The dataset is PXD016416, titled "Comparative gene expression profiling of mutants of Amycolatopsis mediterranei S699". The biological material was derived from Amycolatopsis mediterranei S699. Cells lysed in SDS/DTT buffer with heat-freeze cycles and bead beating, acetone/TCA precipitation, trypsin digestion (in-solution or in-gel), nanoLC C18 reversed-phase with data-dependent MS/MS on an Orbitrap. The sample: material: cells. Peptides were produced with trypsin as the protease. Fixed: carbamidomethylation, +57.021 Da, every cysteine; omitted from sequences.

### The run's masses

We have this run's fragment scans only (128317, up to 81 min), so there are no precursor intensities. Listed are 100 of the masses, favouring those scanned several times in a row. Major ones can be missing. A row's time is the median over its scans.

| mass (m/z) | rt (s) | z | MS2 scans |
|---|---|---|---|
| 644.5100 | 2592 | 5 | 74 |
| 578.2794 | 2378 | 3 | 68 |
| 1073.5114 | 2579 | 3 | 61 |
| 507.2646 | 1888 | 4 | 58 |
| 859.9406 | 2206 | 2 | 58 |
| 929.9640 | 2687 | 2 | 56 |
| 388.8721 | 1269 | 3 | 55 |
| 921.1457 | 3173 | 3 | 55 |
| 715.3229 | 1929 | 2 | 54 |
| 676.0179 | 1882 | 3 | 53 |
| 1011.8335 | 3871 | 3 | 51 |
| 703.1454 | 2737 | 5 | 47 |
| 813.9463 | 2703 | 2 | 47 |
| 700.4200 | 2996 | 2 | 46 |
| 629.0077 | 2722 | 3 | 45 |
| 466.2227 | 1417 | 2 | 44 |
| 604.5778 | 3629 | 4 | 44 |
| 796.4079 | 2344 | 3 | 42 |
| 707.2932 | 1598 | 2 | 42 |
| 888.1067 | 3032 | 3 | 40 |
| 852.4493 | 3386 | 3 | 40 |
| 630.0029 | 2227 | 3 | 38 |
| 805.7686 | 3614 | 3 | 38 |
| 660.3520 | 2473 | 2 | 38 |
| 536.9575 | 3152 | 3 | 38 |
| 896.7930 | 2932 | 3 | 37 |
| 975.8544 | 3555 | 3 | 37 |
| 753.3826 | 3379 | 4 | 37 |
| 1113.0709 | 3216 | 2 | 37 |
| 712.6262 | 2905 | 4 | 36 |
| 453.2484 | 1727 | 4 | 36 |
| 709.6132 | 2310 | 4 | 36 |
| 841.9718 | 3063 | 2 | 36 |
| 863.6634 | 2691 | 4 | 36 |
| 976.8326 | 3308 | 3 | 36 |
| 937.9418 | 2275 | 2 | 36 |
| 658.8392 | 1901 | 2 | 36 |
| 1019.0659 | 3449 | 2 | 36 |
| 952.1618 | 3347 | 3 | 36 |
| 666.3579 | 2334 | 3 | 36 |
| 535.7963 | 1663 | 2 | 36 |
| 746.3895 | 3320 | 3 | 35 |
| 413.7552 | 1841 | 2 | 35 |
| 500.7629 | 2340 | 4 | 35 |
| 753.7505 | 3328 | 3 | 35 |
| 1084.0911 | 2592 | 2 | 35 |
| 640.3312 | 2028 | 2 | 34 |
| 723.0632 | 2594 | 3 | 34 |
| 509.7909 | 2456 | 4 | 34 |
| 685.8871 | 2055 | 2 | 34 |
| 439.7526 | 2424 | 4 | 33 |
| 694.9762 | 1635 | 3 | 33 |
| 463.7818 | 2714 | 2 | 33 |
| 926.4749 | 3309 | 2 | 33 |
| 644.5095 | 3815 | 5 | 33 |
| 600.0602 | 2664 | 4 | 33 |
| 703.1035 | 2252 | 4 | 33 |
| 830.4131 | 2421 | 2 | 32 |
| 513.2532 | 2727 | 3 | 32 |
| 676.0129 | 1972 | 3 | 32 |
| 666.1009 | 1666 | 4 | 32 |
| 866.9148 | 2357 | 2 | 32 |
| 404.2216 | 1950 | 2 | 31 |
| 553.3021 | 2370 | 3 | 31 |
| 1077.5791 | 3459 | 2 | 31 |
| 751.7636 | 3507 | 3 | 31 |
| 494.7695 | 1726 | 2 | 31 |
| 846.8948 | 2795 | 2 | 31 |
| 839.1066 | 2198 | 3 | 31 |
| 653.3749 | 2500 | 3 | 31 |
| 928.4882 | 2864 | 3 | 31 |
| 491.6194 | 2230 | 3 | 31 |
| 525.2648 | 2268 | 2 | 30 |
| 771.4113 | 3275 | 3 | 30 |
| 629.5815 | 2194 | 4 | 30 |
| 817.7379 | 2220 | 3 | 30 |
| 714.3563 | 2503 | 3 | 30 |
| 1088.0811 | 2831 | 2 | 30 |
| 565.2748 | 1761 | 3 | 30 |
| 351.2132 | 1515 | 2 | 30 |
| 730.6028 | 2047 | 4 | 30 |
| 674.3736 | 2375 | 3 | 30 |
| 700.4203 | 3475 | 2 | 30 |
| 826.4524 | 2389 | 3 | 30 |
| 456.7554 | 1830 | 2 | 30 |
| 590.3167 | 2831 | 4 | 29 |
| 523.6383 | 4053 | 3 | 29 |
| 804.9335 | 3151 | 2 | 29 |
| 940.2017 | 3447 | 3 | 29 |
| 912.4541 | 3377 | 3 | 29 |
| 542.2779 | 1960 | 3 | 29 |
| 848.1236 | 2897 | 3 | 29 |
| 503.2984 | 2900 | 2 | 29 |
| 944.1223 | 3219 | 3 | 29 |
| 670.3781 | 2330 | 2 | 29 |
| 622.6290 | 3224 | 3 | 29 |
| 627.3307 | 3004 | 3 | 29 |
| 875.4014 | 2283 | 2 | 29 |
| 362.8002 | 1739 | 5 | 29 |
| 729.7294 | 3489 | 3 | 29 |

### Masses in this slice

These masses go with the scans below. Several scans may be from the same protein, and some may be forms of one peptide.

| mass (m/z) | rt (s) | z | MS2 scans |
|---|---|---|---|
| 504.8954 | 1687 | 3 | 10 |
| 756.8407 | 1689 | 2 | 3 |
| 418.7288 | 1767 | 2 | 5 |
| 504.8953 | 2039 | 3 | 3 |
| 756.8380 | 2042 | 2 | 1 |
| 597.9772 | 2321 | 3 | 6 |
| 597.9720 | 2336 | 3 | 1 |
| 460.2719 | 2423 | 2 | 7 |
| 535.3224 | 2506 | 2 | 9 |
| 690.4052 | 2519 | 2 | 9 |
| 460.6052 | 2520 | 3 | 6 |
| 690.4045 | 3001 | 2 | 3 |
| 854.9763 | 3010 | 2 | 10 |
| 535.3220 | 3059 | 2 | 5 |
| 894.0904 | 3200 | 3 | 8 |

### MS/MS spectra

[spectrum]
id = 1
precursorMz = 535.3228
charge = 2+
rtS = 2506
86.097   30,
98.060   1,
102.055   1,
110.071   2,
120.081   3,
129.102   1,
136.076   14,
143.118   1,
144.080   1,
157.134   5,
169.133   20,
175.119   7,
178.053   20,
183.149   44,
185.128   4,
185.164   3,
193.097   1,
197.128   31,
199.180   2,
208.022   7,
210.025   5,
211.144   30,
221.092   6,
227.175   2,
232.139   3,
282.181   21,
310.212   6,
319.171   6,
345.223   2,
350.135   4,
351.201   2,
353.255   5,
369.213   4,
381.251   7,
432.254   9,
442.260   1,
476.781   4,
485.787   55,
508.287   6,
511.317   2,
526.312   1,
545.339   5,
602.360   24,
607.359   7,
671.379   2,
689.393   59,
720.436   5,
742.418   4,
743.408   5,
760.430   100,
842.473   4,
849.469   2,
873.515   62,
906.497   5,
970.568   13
Annotation:
175.119 → y1 +R
232.139 → y2 +G
319.171 → y3 +S
432.254 → y4 +L
545.339 → y5 +L
602.360 → y6 +G
689.393 → y7 +S
760.430 → y8 +A
873.515 → y9 +L
970.568 → y10 +P
485.787 → y10++
197.128 → b2 +VP
310.212 → b3 +L
381.251 → b4 +A
671.379 → y7-H2O
742.418 → y8-H2O
743.408 → y8-NH3
476.781 → y10-H2O++
169.133 → a2
353.255 → a4
526.312 → p-H2O++
157.134 → internal-LA-CO
183.149 → internal-PL-CO
185.128 → internal-LA
199.180 → internal-LL-CO
211.144 → internal-PL
227.175 → internal-LL
282.181 → internal-PLA
369.213 → internal-PLAS
86.097 → imm(L/I)
Putative peptide: VPLASGLLSGR, confident, 99%
Source protein: Oxidoreductase (RAM_01445, A0A9R0U5Q6)

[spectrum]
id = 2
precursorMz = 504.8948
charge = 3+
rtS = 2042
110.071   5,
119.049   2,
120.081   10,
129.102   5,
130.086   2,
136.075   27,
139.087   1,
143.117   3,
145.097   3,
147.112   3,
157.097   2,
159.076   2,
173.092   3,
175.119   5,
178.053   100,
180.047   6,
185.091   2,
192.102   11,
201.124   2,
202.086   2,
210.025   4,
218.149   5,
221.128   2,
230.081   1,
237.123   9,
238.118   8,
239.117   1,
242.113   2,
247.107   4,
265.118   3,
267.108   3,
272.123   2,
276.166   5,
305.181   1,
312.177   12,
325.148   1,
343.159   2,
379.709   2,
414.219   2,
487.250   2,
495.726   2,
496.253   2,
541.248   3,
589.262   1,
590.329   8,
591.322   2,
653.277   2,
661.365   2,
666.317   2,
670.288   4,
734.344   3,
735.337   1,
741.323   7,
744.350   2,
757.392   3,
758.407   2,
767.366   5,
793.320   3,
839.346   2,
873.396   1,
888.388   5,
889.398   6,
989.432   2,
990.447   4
Annotation:
175.119 → y1 +R
312.177 → y2 +H
541.248 → y4 +ND
670.288 → y5 +E
741.323 → y6 +A
888.388 → y7 +F
989.432 → y8 +T
589.262 → y10++ +ST
265.118 → b2 +YT
247.107 → b2-H2O
237.123 → a2
110.071 → imm(H)
120.081 → imm(F)
136.075 → imm(Y)
Putative peptide: YTASTTFAENDHR, confident, 99%
Source protein: Oxidoreductase (RAM_01445, A0A9R0U5Q6)

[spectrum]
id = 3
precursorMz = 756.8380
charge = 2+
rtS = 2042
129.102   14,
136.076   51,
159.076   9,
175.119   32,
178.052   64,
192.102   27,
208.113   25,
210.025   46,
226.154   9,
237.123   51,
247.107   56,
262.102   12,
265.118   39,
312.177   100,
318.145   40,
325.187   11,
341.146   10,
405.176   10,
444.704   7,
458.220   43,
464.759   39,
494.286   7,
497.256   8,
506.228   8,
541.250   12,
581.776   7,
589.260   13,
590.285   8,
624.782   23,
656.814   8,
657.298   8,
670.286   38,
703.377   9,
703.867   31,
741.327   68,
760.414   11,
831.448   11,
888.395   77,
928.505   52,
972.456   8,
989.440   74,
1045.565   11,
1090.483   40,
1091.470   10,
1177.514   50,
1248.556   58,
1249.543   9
Same neutral mass as scan 2, at another charge and at about the same time. Recurring here: scan 2's y1, y2, y4, y5, y6, y7, y8 and y10++.
Annotation:
175.119 → y1 +R
312.177 → y2 +H
541.250 → y4 +ND
670.286 → y5 +E
741.327 → y6 +A
888.395 → y7 +F
444.704 → y7++
989.440 → y8 +T
1090.483 → y9 +T
1177.514 → y10 +S
589.260 → y10++
1248.556 → y11 +A
624.782 → y11++
265.118 → b2 +YT
247.107 → b2-H2O
318.145 → b3-H2O
405.176 → b4-H2O
506.228 → b5-H2O
237.123 → a2
159.076 → internal-AS
136.076 → imm(Y)
Putative peptide: YTASTTFAENDHR, confident, 99%
Source protein: Oxidoreductase (RAM_01445, A0A9R0U5Q6)

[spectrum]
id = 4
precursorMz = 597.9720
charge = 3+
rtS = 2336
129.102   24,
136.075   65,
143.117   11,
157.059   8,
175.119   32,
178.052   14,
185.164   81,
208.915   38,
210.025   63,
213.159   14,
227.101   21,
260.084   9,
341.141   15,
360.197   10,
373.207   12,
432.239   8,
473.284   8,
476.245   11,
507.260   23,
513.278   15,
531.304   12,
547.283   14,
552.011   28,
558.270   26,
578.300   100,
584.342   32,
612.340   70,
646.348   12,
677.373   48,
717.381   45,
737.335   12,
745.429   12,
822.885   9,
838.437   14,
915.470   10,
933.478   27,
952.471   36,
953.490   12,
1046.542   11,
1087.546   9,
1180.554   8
Annotation:
175.119 → y1 +R
507.260 → y4 +ANF
578.300 → y5 +A
677.373 → y6 +V
1180.554 → y10
513.278 → b4
612.340 → b5 +V
838.437 → b7 +PE
952.471 → b8 +N
558.270 → b9++ +Y
584.342 → a5
227.101 → internal-PE
341.141 → internal-PEN
136.075 → imm(Y)
Putative peptide: RVEQVPENYVAANFR, fairly confident, 90%
Source protein: Oxidoreductase (RAM_01445, A0A9R0U5Q6)

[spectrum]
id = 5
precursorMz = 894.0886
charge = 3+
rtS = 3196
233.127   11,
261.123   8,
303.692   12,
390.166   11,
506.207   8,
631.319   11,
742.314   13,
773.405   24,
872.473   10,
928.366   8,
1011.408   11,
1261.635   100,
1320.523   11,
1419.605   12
Annotation:
773.405 → y7
872.473 → y8 +V
1261.635 → y11 +PYE
631.319 → y11++
742.314 → b7
928.366 → b9 +GE
1320.523 → b13
1419.605 → b14 +V
1011.408 → b10-H2O
506.207 → b10-H2O++
233.127 → internal-PY-CO
261.123 → internal-PY
Putative peptide: HGDAFDVGETFSGVPYEVGLEAVER, fairly confident, 90%
Source protein: Oxidoreductase (RAM_01445, A0A9R0U5Q6)

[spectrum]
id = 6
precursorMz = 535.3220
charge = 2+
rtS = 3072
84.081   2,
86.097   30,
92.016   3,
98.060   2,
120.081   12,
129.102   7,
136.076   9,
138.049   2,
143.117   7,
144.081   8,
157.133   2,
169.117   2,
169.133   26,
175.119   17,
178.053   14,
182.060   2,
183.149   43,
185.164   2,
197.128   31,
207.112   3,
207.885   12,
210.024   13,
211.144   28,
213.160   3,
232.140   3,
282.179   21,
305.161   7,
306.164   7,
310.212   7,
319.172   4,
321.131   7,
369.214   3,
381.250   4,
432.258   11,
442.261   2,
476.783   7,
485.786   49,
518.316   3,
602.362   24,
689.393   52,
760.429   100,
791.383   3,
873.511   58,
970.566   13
Same precursor as scan 1, but 9 min later. The peaks in common include that scan's y3, y4, y6, y7, y8, y9, y10 and y10++.
Annotation:
175.119 → y1 +R
232.140 → y2 +G
319.172 → y3 +S
432.258 → y4 +L
602.362 → y6 +GL
689.393 → y7 +S
760.429 → y8 +A
873.511 → y9 +L
970.566 → y10 +P
485.786 → y10++
197.128 → b2 +VP
310.212 → b3 +L
381.250 → b4 +A
476.783 → y10-H2O++
169.133 → a2
183.149 → internal-PL-CO
211.144 → internal-PL
282.179 → internal-PLA
369.214 → internal-PLAS
86.097 → imm(L/I)
Putative peptide: VPLASGLLSGR, confident, 99%
Source protein: Oxidoreductase (RAM_01445, A0A9R0U5Q6)

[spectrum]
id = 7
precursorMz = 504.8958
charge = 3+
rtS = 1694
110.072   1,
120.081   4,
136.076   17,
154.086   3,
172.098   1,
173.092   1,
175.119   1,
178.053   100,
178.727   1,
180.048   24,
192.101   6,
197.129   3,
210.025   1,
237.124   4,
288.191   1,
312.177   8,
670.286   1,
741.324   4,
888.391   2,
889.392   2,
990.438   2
Same precursor as scan 2, but 6 min earlier. The peaks in common include scan 2's y1, y2, y5, y6 and y7.
Annotation:
175.119 → y1 +R
312.177 → y2 +H
670.286 → y5 +END
741.324 → y6 +A
888.391 → y7 +F
237.124 → a2
110.072 → imm(H)
120.081 → imm(F)
136.076 → imm(Y)
889.392 → y7 iso1
Putative peptide: YTASTTFAENDHR, fairly confident, 90%
Source protein: Oxidoreductase (RAM_01445, A0A9R0U5Q6)

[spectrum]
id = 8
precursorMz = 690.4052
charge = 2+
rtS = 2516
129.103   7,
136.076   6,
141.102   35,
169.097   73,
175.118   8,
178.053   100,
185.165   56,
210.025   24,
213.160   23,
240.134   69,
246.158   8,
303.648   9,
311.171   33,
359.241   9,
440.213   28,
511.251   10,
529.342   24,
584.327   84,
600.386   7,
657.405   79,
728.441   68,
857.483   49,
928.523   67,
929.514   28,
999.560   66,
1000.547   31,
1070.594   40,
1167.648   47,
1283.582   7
Annotation:
175.118 → y1 +R
246.158 → y2 +A
359.241 → y3 +I
529.342 → y5 +GI
600.386 → y6 +A
657.405 → y7 +G
728.441 → y8 +A
857.483 → y9 +E
928.523 → y10 +A
999.560 → y11 +A
1070.594 → y12 +A
1167.648 → y13 +P
584.327 → y13++
213.160 → b2 +VL
185.165 → a2
141.102 → internal-PA-CO
169.097 → internal-PA
240.134 → internal-PAA
311.171 → internal-PAAA
440.213 → internal-PAAAE
511.251 → internal-PAAAEA
Putative peptide: VLPAAAEAGAGIIAR, confident, 99%
Source protein: Oxidoreductase (RAM_01445, A0A9R0U5Q6)

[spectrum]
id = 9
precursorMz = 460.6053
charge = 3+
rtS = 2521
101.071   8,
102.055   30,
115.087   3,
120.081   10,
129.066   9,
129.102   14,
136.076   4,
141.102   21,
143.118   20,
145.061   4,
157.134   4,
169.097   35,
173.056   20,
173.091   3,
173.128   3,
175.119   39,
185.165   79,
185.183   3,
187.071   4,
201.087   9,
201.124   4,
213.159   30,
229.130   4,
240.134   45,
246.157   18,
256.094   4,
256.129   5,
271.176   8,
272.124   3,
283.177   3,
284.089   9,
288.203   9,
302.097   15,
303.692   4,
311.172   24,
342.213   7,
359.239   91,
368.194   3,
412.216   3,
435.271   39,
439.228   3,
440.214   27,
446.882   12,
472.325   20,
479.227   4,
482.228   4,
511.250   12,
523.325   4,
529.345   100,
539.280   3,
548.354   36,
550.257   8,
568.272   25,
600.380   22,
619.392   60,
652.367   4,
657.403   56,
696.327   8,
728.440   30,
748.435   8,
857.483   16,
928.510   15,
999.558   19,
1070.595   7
Same neutral mass as scan 8, at another charge and at about the same time. Shared peaks include scan 8's y5, y6, y7, y8, y9, y10, y11 and y12.
Annotation:
175.119 → y1 +R
246.157 → y2 +A
359.239 → y3 +I
472.325 → y4 +I
529.345 → y5 +G
600.380 → y6 +A
657.403 → y7 +G
728.440 → y8 +A
857.483 → y9 +E
928.510 → y10 +A
999.558 → y11 +A
1070.595 → y12 +A
213.159 → b2 +VL
523.325 → b6
652.367 → b7 +E
229.130 → y2-NH3
342.213 → y3-NH3
185.165 → a2
101.071 → internal-AG-CO
129.066 → internal-AG
141.102 → internal-PA-CO
169.097 → internal-PA
173.091 → internal-AE-CO
201.087 → internal-AE
240.134 → internal-PAA
272.124 → internal-AAE
311.172 → internal-PAAA
440.214 → internal-PAAAE
511.250 → internal-PAAAEA
102.055 → imm(E)
Putative peptide: VLPAAAEAGAGIIAR, confident, 99%
Source protein: Oxidoreductase (RAM_01445, A0A9R0U5Q6)
Likely interfering peptide: DGEALFLR, 2+, precursor 460.75. Ions: b2 173.056, y2 288.203, b3 302.097, y3 435.271, y4 548.354, y5 619.392, y6 748.435

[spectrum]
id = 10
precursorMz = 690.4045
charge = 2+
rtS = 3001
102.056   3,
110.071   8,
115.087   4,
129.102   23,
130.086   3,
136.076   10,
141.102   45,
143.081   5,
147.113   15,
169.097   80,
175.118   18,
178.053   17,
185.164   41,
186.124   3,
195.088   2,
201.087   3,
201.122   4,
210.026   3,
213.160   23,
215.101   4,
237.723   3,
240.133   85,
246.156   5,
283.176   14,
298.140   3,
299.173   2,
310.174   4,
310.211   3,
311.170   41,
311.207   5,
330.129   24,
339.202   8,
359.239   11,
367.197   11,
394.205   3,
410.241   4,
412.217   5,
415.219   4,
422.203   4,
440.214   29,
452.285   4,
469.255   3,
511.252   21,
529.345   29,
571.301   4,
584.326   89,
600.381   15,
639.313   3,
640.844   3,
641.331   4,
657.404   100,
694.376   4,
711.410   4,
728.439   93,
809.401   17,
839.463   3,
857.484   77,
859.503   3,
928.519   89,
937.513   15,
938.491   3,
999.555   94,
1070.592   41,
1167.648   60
The same neutral mass as scan 9, in a different charge state, but 8 min later. Shared peaks include scan 9's y5, y6, y7, y8, y9, y10, y11 and y12.
Annotation:
175.118 → y1 +R
246.156 → y2 +A
359.239 → y3 +I
529.345 → y5 +GI
600.381 → y6 +A
657.404 → y7 +G
728.439 → y8 +A
857.484 → y9 +E
928.519 → y10 +A
999.555 → y11 +A
1070.592 → y12 +A
1167.648 → y13 +P
584.326 → y13++
213.160 → b2 +VL
310.211 → b3 +P
452.285 → b5 +AA
711.410 → y8-NH3
185.164 → a2
115.087 → internal-AA-CO
141.102 → internal-PA-CO
143.081 → internal-AA
169.097 → internal-PA
201.087 → internal-AE
240.133 → internal-PAA
299.173 → internal-GAGI
311.170 → internal-PAAA
440.214 → internal-PAAAE
511.252 → internal-PAAAEA
102.056 → imm(E)
Putative peptide: VLPAAAEAGAGIIAR, confident, 99%
Source protein: Oxidoreductase (RAM_01445, A0A9R0U5Q6)
Likely interfering peptide: VDDIKDVLDGYK, 2+, precursor 690.36. Ions: y1 147.113, b2 215.101, y2 310.174, b3 330.129, y3 367.197, y6 694.376, y7 809.401

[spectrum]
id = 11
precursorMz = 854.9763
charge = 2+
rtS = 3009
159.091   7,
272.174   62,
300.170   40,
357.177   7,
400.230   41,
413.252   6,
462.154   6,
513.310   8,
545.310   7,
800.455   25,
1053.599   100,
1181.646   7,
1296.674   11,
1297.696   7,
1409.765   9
Annotation:
400.230 → y4
513.310 → y5 +I
800.455 → y8 +STV
1053.599 → y11 +PGV
1181.646 → y12 +Q
1296.674 → y13 +D
1409.765 → y14 +I
300.170 → b2 +WI
413.252 → b3 +I
272.174 → a2
357.177 → internal-IDQ
159.091 → imm(W)
Putative peptide: WIIDQPGVSTVIPGAR, fairly confident, 90%
Source protein: Oxidoreductase (RAM_01445, A0A9R0U5Q6)

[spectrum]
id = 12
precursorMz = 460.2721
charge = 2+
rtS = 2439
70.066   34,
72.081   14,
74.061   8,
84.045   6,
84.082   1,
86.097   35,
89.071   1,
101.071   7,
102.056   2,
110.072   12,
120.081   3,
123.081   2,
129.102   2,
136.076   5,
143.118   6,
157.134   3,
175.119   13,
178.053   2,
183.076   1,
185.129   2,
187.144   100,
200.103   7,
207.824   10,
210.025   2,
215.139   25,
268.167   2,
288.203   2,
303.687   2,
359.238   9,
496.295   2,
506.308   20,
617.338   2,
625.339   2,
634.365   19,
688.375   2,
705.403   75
Annotation:
175.119 → y1 +R
288.203 → y2 +L
359.238 → y3 +A
506.308 → y4 +F
634.365 → y5 +Q
705.403 → y6 +A
215.139 → b2 +TL
617.338 → y5-NH3
688.375 → y6-NH3
268.167 → b3-H2O
74.061 → a1
187.144 → a2
157.134 → internal-LA-CO
185.129 → internal-LA
200.103 → internal-AQ
84.045 → imm(Q-NH3)
86.097 → imm(L/I)
101.071 → imm(Q)
120.081 → imm(F)
Putative peptide: TLAQFALR, confident, 99%
Source protein: Oxidoreductase (RAM_01445, A0A9R0U5Q6)

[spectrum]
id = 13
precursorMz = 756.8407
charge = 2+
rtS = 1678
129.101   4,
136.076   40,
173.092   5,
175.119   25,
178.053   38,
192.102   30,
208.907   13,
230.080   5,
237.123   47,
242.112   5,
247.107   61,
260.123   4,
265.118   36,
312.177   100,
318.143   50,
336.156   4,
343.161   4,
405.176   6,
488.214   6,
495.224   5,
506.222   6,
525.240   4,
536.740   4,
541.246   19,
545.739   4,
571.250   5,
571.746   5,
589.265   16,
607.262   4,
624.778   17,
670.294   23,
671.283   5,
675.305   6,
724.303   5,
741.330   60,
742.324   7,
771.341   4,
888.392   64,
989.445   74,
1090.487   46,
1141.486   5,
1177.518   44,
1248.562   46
Same neutral mass as scan 7, at another charge and at about the same time. Shared peaks include scan 7's y1, y2, y5, y6 and y7.
Annotation:
175.119 → y1 +R
312.177 → y2 +H
541.246 → y4 +ND
670.294 → y5 +E
741.330 → y6 +A
888.392 → y7 +F
989.445 → y8 +T
495.224 → y8++
1090.487 → y9 +T
1177.518 → y10 +S
589.265 → y10++
1248.562 → y11 +A
624.778 → y11++
675.305 → y12++ +T
265.118 → b2 +YT
336.156 → b3 +A
724.303 → y6-NH3
536.740 → y9-H2O++
247.107 → b2-H2O
318.143 → b3-H2O
405.176 → b4-H2O
506.222 → b5-H2O
237.123 → a2
173.092 → internal-TA
242.112 → internal-TAS-H2O
260.123 → internal-TAS
136.076 → imm(Y)
Putative peptide: YTASTTFAENDHR, confident, 99%
Source protein: Oxidoreductase (RAM_01445, A0A9R0U5Q6)

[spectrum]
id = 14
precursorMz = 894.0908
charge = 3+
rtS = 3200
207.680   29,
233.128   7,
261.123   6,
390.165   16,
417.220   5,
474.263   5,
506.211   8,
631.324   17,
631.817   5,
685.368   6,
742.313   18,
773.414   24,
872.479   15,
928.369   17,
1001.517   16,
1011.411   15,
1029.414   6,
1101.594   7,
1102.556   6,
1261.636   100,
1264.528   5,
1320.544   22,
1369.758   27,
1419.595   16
The same precursor as scan 5 and at about the same time. The peaks in common include scan 5's b7, b9, b13, b14, y7, y8, y11 and y11++.
Annotation:
474.263 → y4
773.414 → y7 +GLE
872.479 → y8 +V
1001.517 → y9 +E
1261.636 → y11 +PY
631.324 → y11++
742.313 → b7
928.369 → b9 +GE
1029.414 → b10 +T
1320.544 → b13 +FSG
1419.595 → b14 +V
1011.411 → b10-H2O
506.211 → b10-H2O++
233.128 → internal-PY-CO
261.123 → internal-PY
390.165 → internal-PYE
Putative peptide: HGDAFDVGETFSGVPYEVGLEAVER, fairly confident, 90%
Source protein: Oxidoreductase (RAM_01445, A0A9R0U5Q6)

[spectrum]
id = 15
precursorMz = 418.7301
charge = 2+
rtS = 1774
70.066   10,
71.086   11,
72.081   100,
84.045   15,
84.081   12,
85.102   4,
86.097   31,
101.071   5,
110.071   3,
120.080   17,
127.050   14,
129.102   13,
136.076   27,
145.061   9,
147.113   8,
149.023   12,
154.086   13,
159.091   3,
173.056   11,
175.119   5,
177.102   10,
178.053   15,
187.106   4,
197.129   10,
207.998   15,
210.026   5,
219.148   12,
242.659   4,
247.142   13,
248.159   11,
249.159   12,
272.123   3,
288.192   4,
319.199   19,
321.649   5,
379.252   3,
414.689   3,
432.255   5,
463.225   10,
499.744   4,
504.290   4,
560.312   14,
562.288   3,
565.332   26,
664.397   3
Annotation:
147.113 → y1 +K
248.159 → y2 +T
319.199 → y3 +A
565.332 → y5 +FV
664.397 → y6 +V
173.056 → b2 +GD
272.123 → b3 +V
129.102 → y1-H2O
145.061 → a2
72.081 → imm(V)
84.081 → imm(K-NH3)
120.080 → imm(F)
Putative peptide: GDVFVATK, confident, 99%
Source protein: Oxidoreductase (RAM_01445, A0A9R0U5Q6)

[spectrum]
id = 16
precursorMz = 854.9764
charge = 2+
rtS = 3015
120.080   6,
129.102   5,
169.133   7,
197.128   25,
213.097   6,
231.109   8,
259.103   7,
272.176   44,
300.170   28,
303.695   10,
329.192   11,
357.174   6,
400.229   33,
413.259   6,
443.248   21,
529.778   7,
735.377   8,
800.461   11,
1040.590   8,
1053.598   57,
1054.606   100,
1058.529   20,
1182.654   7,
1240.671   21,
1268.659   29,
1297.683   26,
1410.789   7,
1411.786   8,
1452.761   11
Same precursor as scan 11 and at about the same time. Shared peaks include scan 11's b2, y4, y8 and y11.
Annotation:
400.229 → y4
800.461 → y8
1053.598 → y11 +PGV
300.170 → b2 +WI
735.377 → b6-H2O
272.176 → a2
357.174 → internal-IDQ
Putative peptide: WIIDQPGVSTVIPGAR, fairly confident, 90%
Source protein: Oxidoreductase (RAM_01445, A0A9R0U5Q6)

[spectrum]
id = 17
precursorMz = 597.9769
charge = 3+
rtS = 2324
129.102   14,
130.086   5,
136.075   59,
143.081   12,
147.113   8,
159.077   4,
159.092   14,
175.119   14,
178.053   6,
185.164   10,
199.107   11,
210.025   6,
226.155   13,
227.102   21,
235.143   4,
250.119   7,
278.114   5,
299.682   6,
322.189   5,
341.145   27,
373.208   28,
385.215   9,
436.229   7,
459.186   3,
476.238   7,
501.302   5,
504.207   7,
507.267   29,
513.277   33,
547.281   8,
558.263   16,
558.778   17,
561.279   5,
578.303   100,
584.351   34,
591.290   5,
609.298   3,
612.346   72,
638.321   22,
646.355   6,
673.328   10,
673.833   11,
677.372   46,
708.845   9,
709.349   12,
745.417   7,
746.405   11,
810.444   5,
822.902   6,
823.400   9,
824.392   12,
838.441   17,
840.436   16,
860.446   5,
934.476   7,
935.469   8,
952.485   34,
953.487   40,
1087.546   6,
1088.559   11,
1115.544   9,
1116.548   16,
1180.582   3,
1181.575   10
The same precursor as scan 4 and at about the same time. The peaks in common include scan 4's b4, b5, b7, b8, y1, y4, y5 and y6.
Annotation:
175.119 → y1 +R
322.189 → y2 +F
436.229 → y3 +N
507.267 → y4 +A
578.303 → y5 +A
677.372 → y6 +V
840.436 → y7 +Y
1180.582 → y10 +PEN
385.215 → b3 +RVE
513.277 → b4 +Q
612.346 → b5 +V
838.441 → b7 +PE
952.485 → b8 +N
1115.544 → b9 +Y
561.279 → y5-NH3
934.476 → b8-H2O
584.351 → a5
810.444 → a7
1087.546 → a9
143.081 → internal-AA
199.107 → internal-PE-CO
227.102 → internal-PE
250.119 → internal-NY-CO
278.114 → internal-NY
341.145 → internal-PEN
504.207 → internal-PENY
136.075 → imm(Y)
953.487 → b8 iso1
Putative peptide: RVEQVPENYVAANFR, confident, 99%
Source protein: Oxidoreductase (RAM_01445, A0A9R0U5Q6)
Likely interfering peptide: EAVTHAGGPLLVVAGAGSGK, 3+, precursor 597.66. Ions: y1 147.113, y7 547.281, b6 609.298, y8 646.355, y9 745.417

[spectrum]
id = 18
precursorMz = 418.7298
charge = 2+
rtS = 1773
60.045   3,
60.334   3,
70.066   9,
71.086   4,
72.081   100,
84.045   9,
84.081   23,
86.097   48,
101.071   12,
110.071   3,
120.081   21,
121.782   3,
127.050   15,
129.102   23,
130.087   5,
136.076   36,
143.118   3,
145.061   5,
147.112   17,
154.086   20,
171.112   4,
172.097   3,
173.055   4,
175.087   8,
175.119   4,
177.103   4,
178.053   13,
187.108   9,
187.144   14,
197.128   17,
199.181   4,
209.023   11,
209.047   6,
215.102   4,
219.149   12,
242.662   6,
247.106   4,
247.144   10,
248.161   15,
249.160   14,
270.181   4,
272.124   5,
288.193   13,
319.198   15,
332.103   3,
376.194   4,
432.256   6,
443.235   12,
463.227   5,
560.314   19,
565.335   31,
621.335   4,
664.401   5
The same precursor as scan 15 and at about the same time. Recurring here: that scan's b2, b3, y1, y2, y3, y5 and y6.
Annotation:
147.112 → y1 +K
248.161 → y2 +T
319.198 → y3 +A
565.335 → y5 +FV
664.401 → y6 +V
173.055 → b2 +GD
272.124 → b3 +V
129.102 → y1-H2O
130.087 → y1-NH3
145.061 → a2
72.081 → imm(V)
84.081 → imm(K-NH3)
120.081 → imm(F)
Putative peptide: GDVFVATK, confident, 99%
Source protein: Oxidoreductase (RAM_01445, A0A9R0U5Q6)

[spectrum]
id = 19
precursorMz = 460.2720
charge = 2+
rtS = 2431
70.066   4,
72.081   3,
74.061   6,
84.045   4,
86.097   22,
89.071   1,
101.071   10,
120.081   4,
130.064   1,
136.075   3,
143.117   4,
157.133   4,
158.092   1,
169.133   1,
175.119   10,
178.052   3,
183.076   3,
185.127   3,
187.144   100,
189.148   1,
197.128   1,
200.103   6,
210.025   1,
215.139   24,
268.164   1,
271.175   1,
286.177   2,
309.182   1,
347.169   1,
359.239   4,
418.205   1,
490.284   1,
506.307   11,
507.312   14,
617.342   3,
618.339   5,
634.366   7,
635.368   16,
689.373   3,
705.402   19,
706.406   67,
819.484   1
Same precursor as scan 12 and at about the same time. The peaks in common include that scan's b2, y1, y3, y4, y5 and y6.
Annotation:
175.119 → y1 +R
359.239 → y3 +AL
506.307 → y4 +F
634.366 → y5 +Q
705.402 → y6 +A
215.139 → b2 +TL
286.177 → b3 +A
158.092 → y1-NH3
271.175 → y2-NH3
617.342 → y5-NH3
197.128 → b2-H2O
268.164 → b3-H2O
74.061 → a1
187.144 → a2
157.133 → internal-LA-CO
185.127 → internal-LA
200.103 → internal-AQ
347.169 → internal-AQF
418.205 → internal-AQFA
84.045 → imm(Q-NH3)
86.097 → imm(L/I)
101.071 → imm(Q)
120.081 → imm(F)
Putative peptide: TLAQFALR, confident, 99%
Source protein: Oxidoreductase (RAM_01445, A0A9R0U5Q6)

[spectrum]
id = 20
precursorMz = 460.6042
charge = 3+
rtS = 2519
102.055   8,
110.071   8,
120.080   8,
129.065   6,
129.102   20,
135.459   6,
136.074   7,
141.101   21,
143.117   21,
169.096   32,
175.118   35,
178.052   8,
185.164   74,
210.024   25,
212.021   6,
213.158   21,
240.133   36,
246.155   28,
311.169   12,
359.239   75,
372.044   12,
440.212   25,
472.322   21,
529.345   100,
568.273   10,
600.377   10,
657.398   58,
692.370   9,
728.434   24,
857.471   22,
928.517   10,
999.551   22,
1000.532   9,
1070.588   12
The same precursor as scan 9 and at about the same time. The peaks in common include that scan's y5, y6, y7, y8, y9, y10, y11 and y12.
Annotation:
175.118 → y1 +R
246.155 → y2 +A
359.239 → y3 +I
472.322 → y4 +I
529.345 → y5 +G
600.377 → y6 +A
657.398 → y7 +G
728.434 → y8 +A
857.471 → y9 +E
928.517 → y10 +A
999.551 → y11 +A
1070.588 → y12 +A
213.158 → b2 +VL
185.164 → a2
129.065 → internal-AG
141.101 → internal-PA-CO
169.096 → internal-PA
240.133 → internal-PAA
311.169 → internal-PAAA
440.212 → internal-PAAAE
102.055 → imm(E)
Putative peptide: VLPAAAEAGAGIIAR, confident, 99%
Source protein: Oxidoreductase (RAM_01445, A0A9R0U5Q6)

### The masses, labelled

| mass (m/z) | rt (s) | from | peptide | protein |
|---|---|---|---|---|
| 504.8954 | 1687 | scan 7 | YTASTTFAENDHR | Oxidoreductase (A0A9R0U5Q6) |
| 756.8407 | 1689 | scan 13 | YTASTTFAENDHR | Oxidoreductase (A0A9R0U5Q6) |
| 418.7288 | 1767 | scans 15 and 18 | GDVFVATK | Oxidoreductase (A0A9R0U5Q6) |
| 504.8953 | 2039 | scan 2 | YTASTTFAENDHR | Oxidoreductase (A0A9R0U5Q6) |
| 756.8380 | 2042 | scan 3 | YTASTTFAENDHR | Oxidoreductase (A0A9R0U5Q6) |
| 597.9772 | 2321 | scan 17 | RVEQVPENYVAANFR | Oxidoreductase (A0A9R0U5Q6) |
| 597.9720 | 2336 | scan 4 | RVEQVPENYVAANFR | Oxidoreductase (A0A9R0U5Q6) |
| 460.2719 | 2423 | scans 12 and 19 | TLAQFALR | Oxidoreductase (A0A9R0U5Q6) |
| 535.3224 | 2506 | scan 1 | VPLASGLLSGR | Oxidoreductase (A0A9R0U5Q6) |
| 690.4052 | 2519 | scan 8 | VLPAAAEAGAGIIAR | Oxidoreductase (A0A9R0U5Q6) |
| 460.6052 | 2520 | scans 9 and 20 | VLPAAAEAGAGIIAR | Oxidoreductase (A0A9R0U5Q6) |
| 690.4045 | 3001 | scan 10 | VLPAAAEAGAGIIAR | Oxidoreductase (A0A9R0U5Q6) |
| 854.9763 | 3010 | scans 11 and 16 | WIIDQPGVSTVIPGAR | Oxidoreductase (A0A9R0U5Q6) |
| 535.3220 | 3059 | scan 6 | VPLASGLLSGR | Oxidoreductase (A0A9R0U5Q6) |
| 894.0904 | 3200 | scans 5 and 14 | HGDAFDVGETFSGVPYEVGLEAVER | Oxidoreductase (A0A9R0U5Q6) |

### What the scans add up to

- Scans 1, 2, 3, 4, 5, 6, 7, 8, 9, 10, 11, 12, 13, 14, 15, 16, 17, 18, 19 and 20: 8 peptides of Oxidoreductase (RAM_01445, A0A9R0U5Q6). These scans cover residues 73-80, 84-98, 184-222, 227-251 and 261-284 of its 325 residues.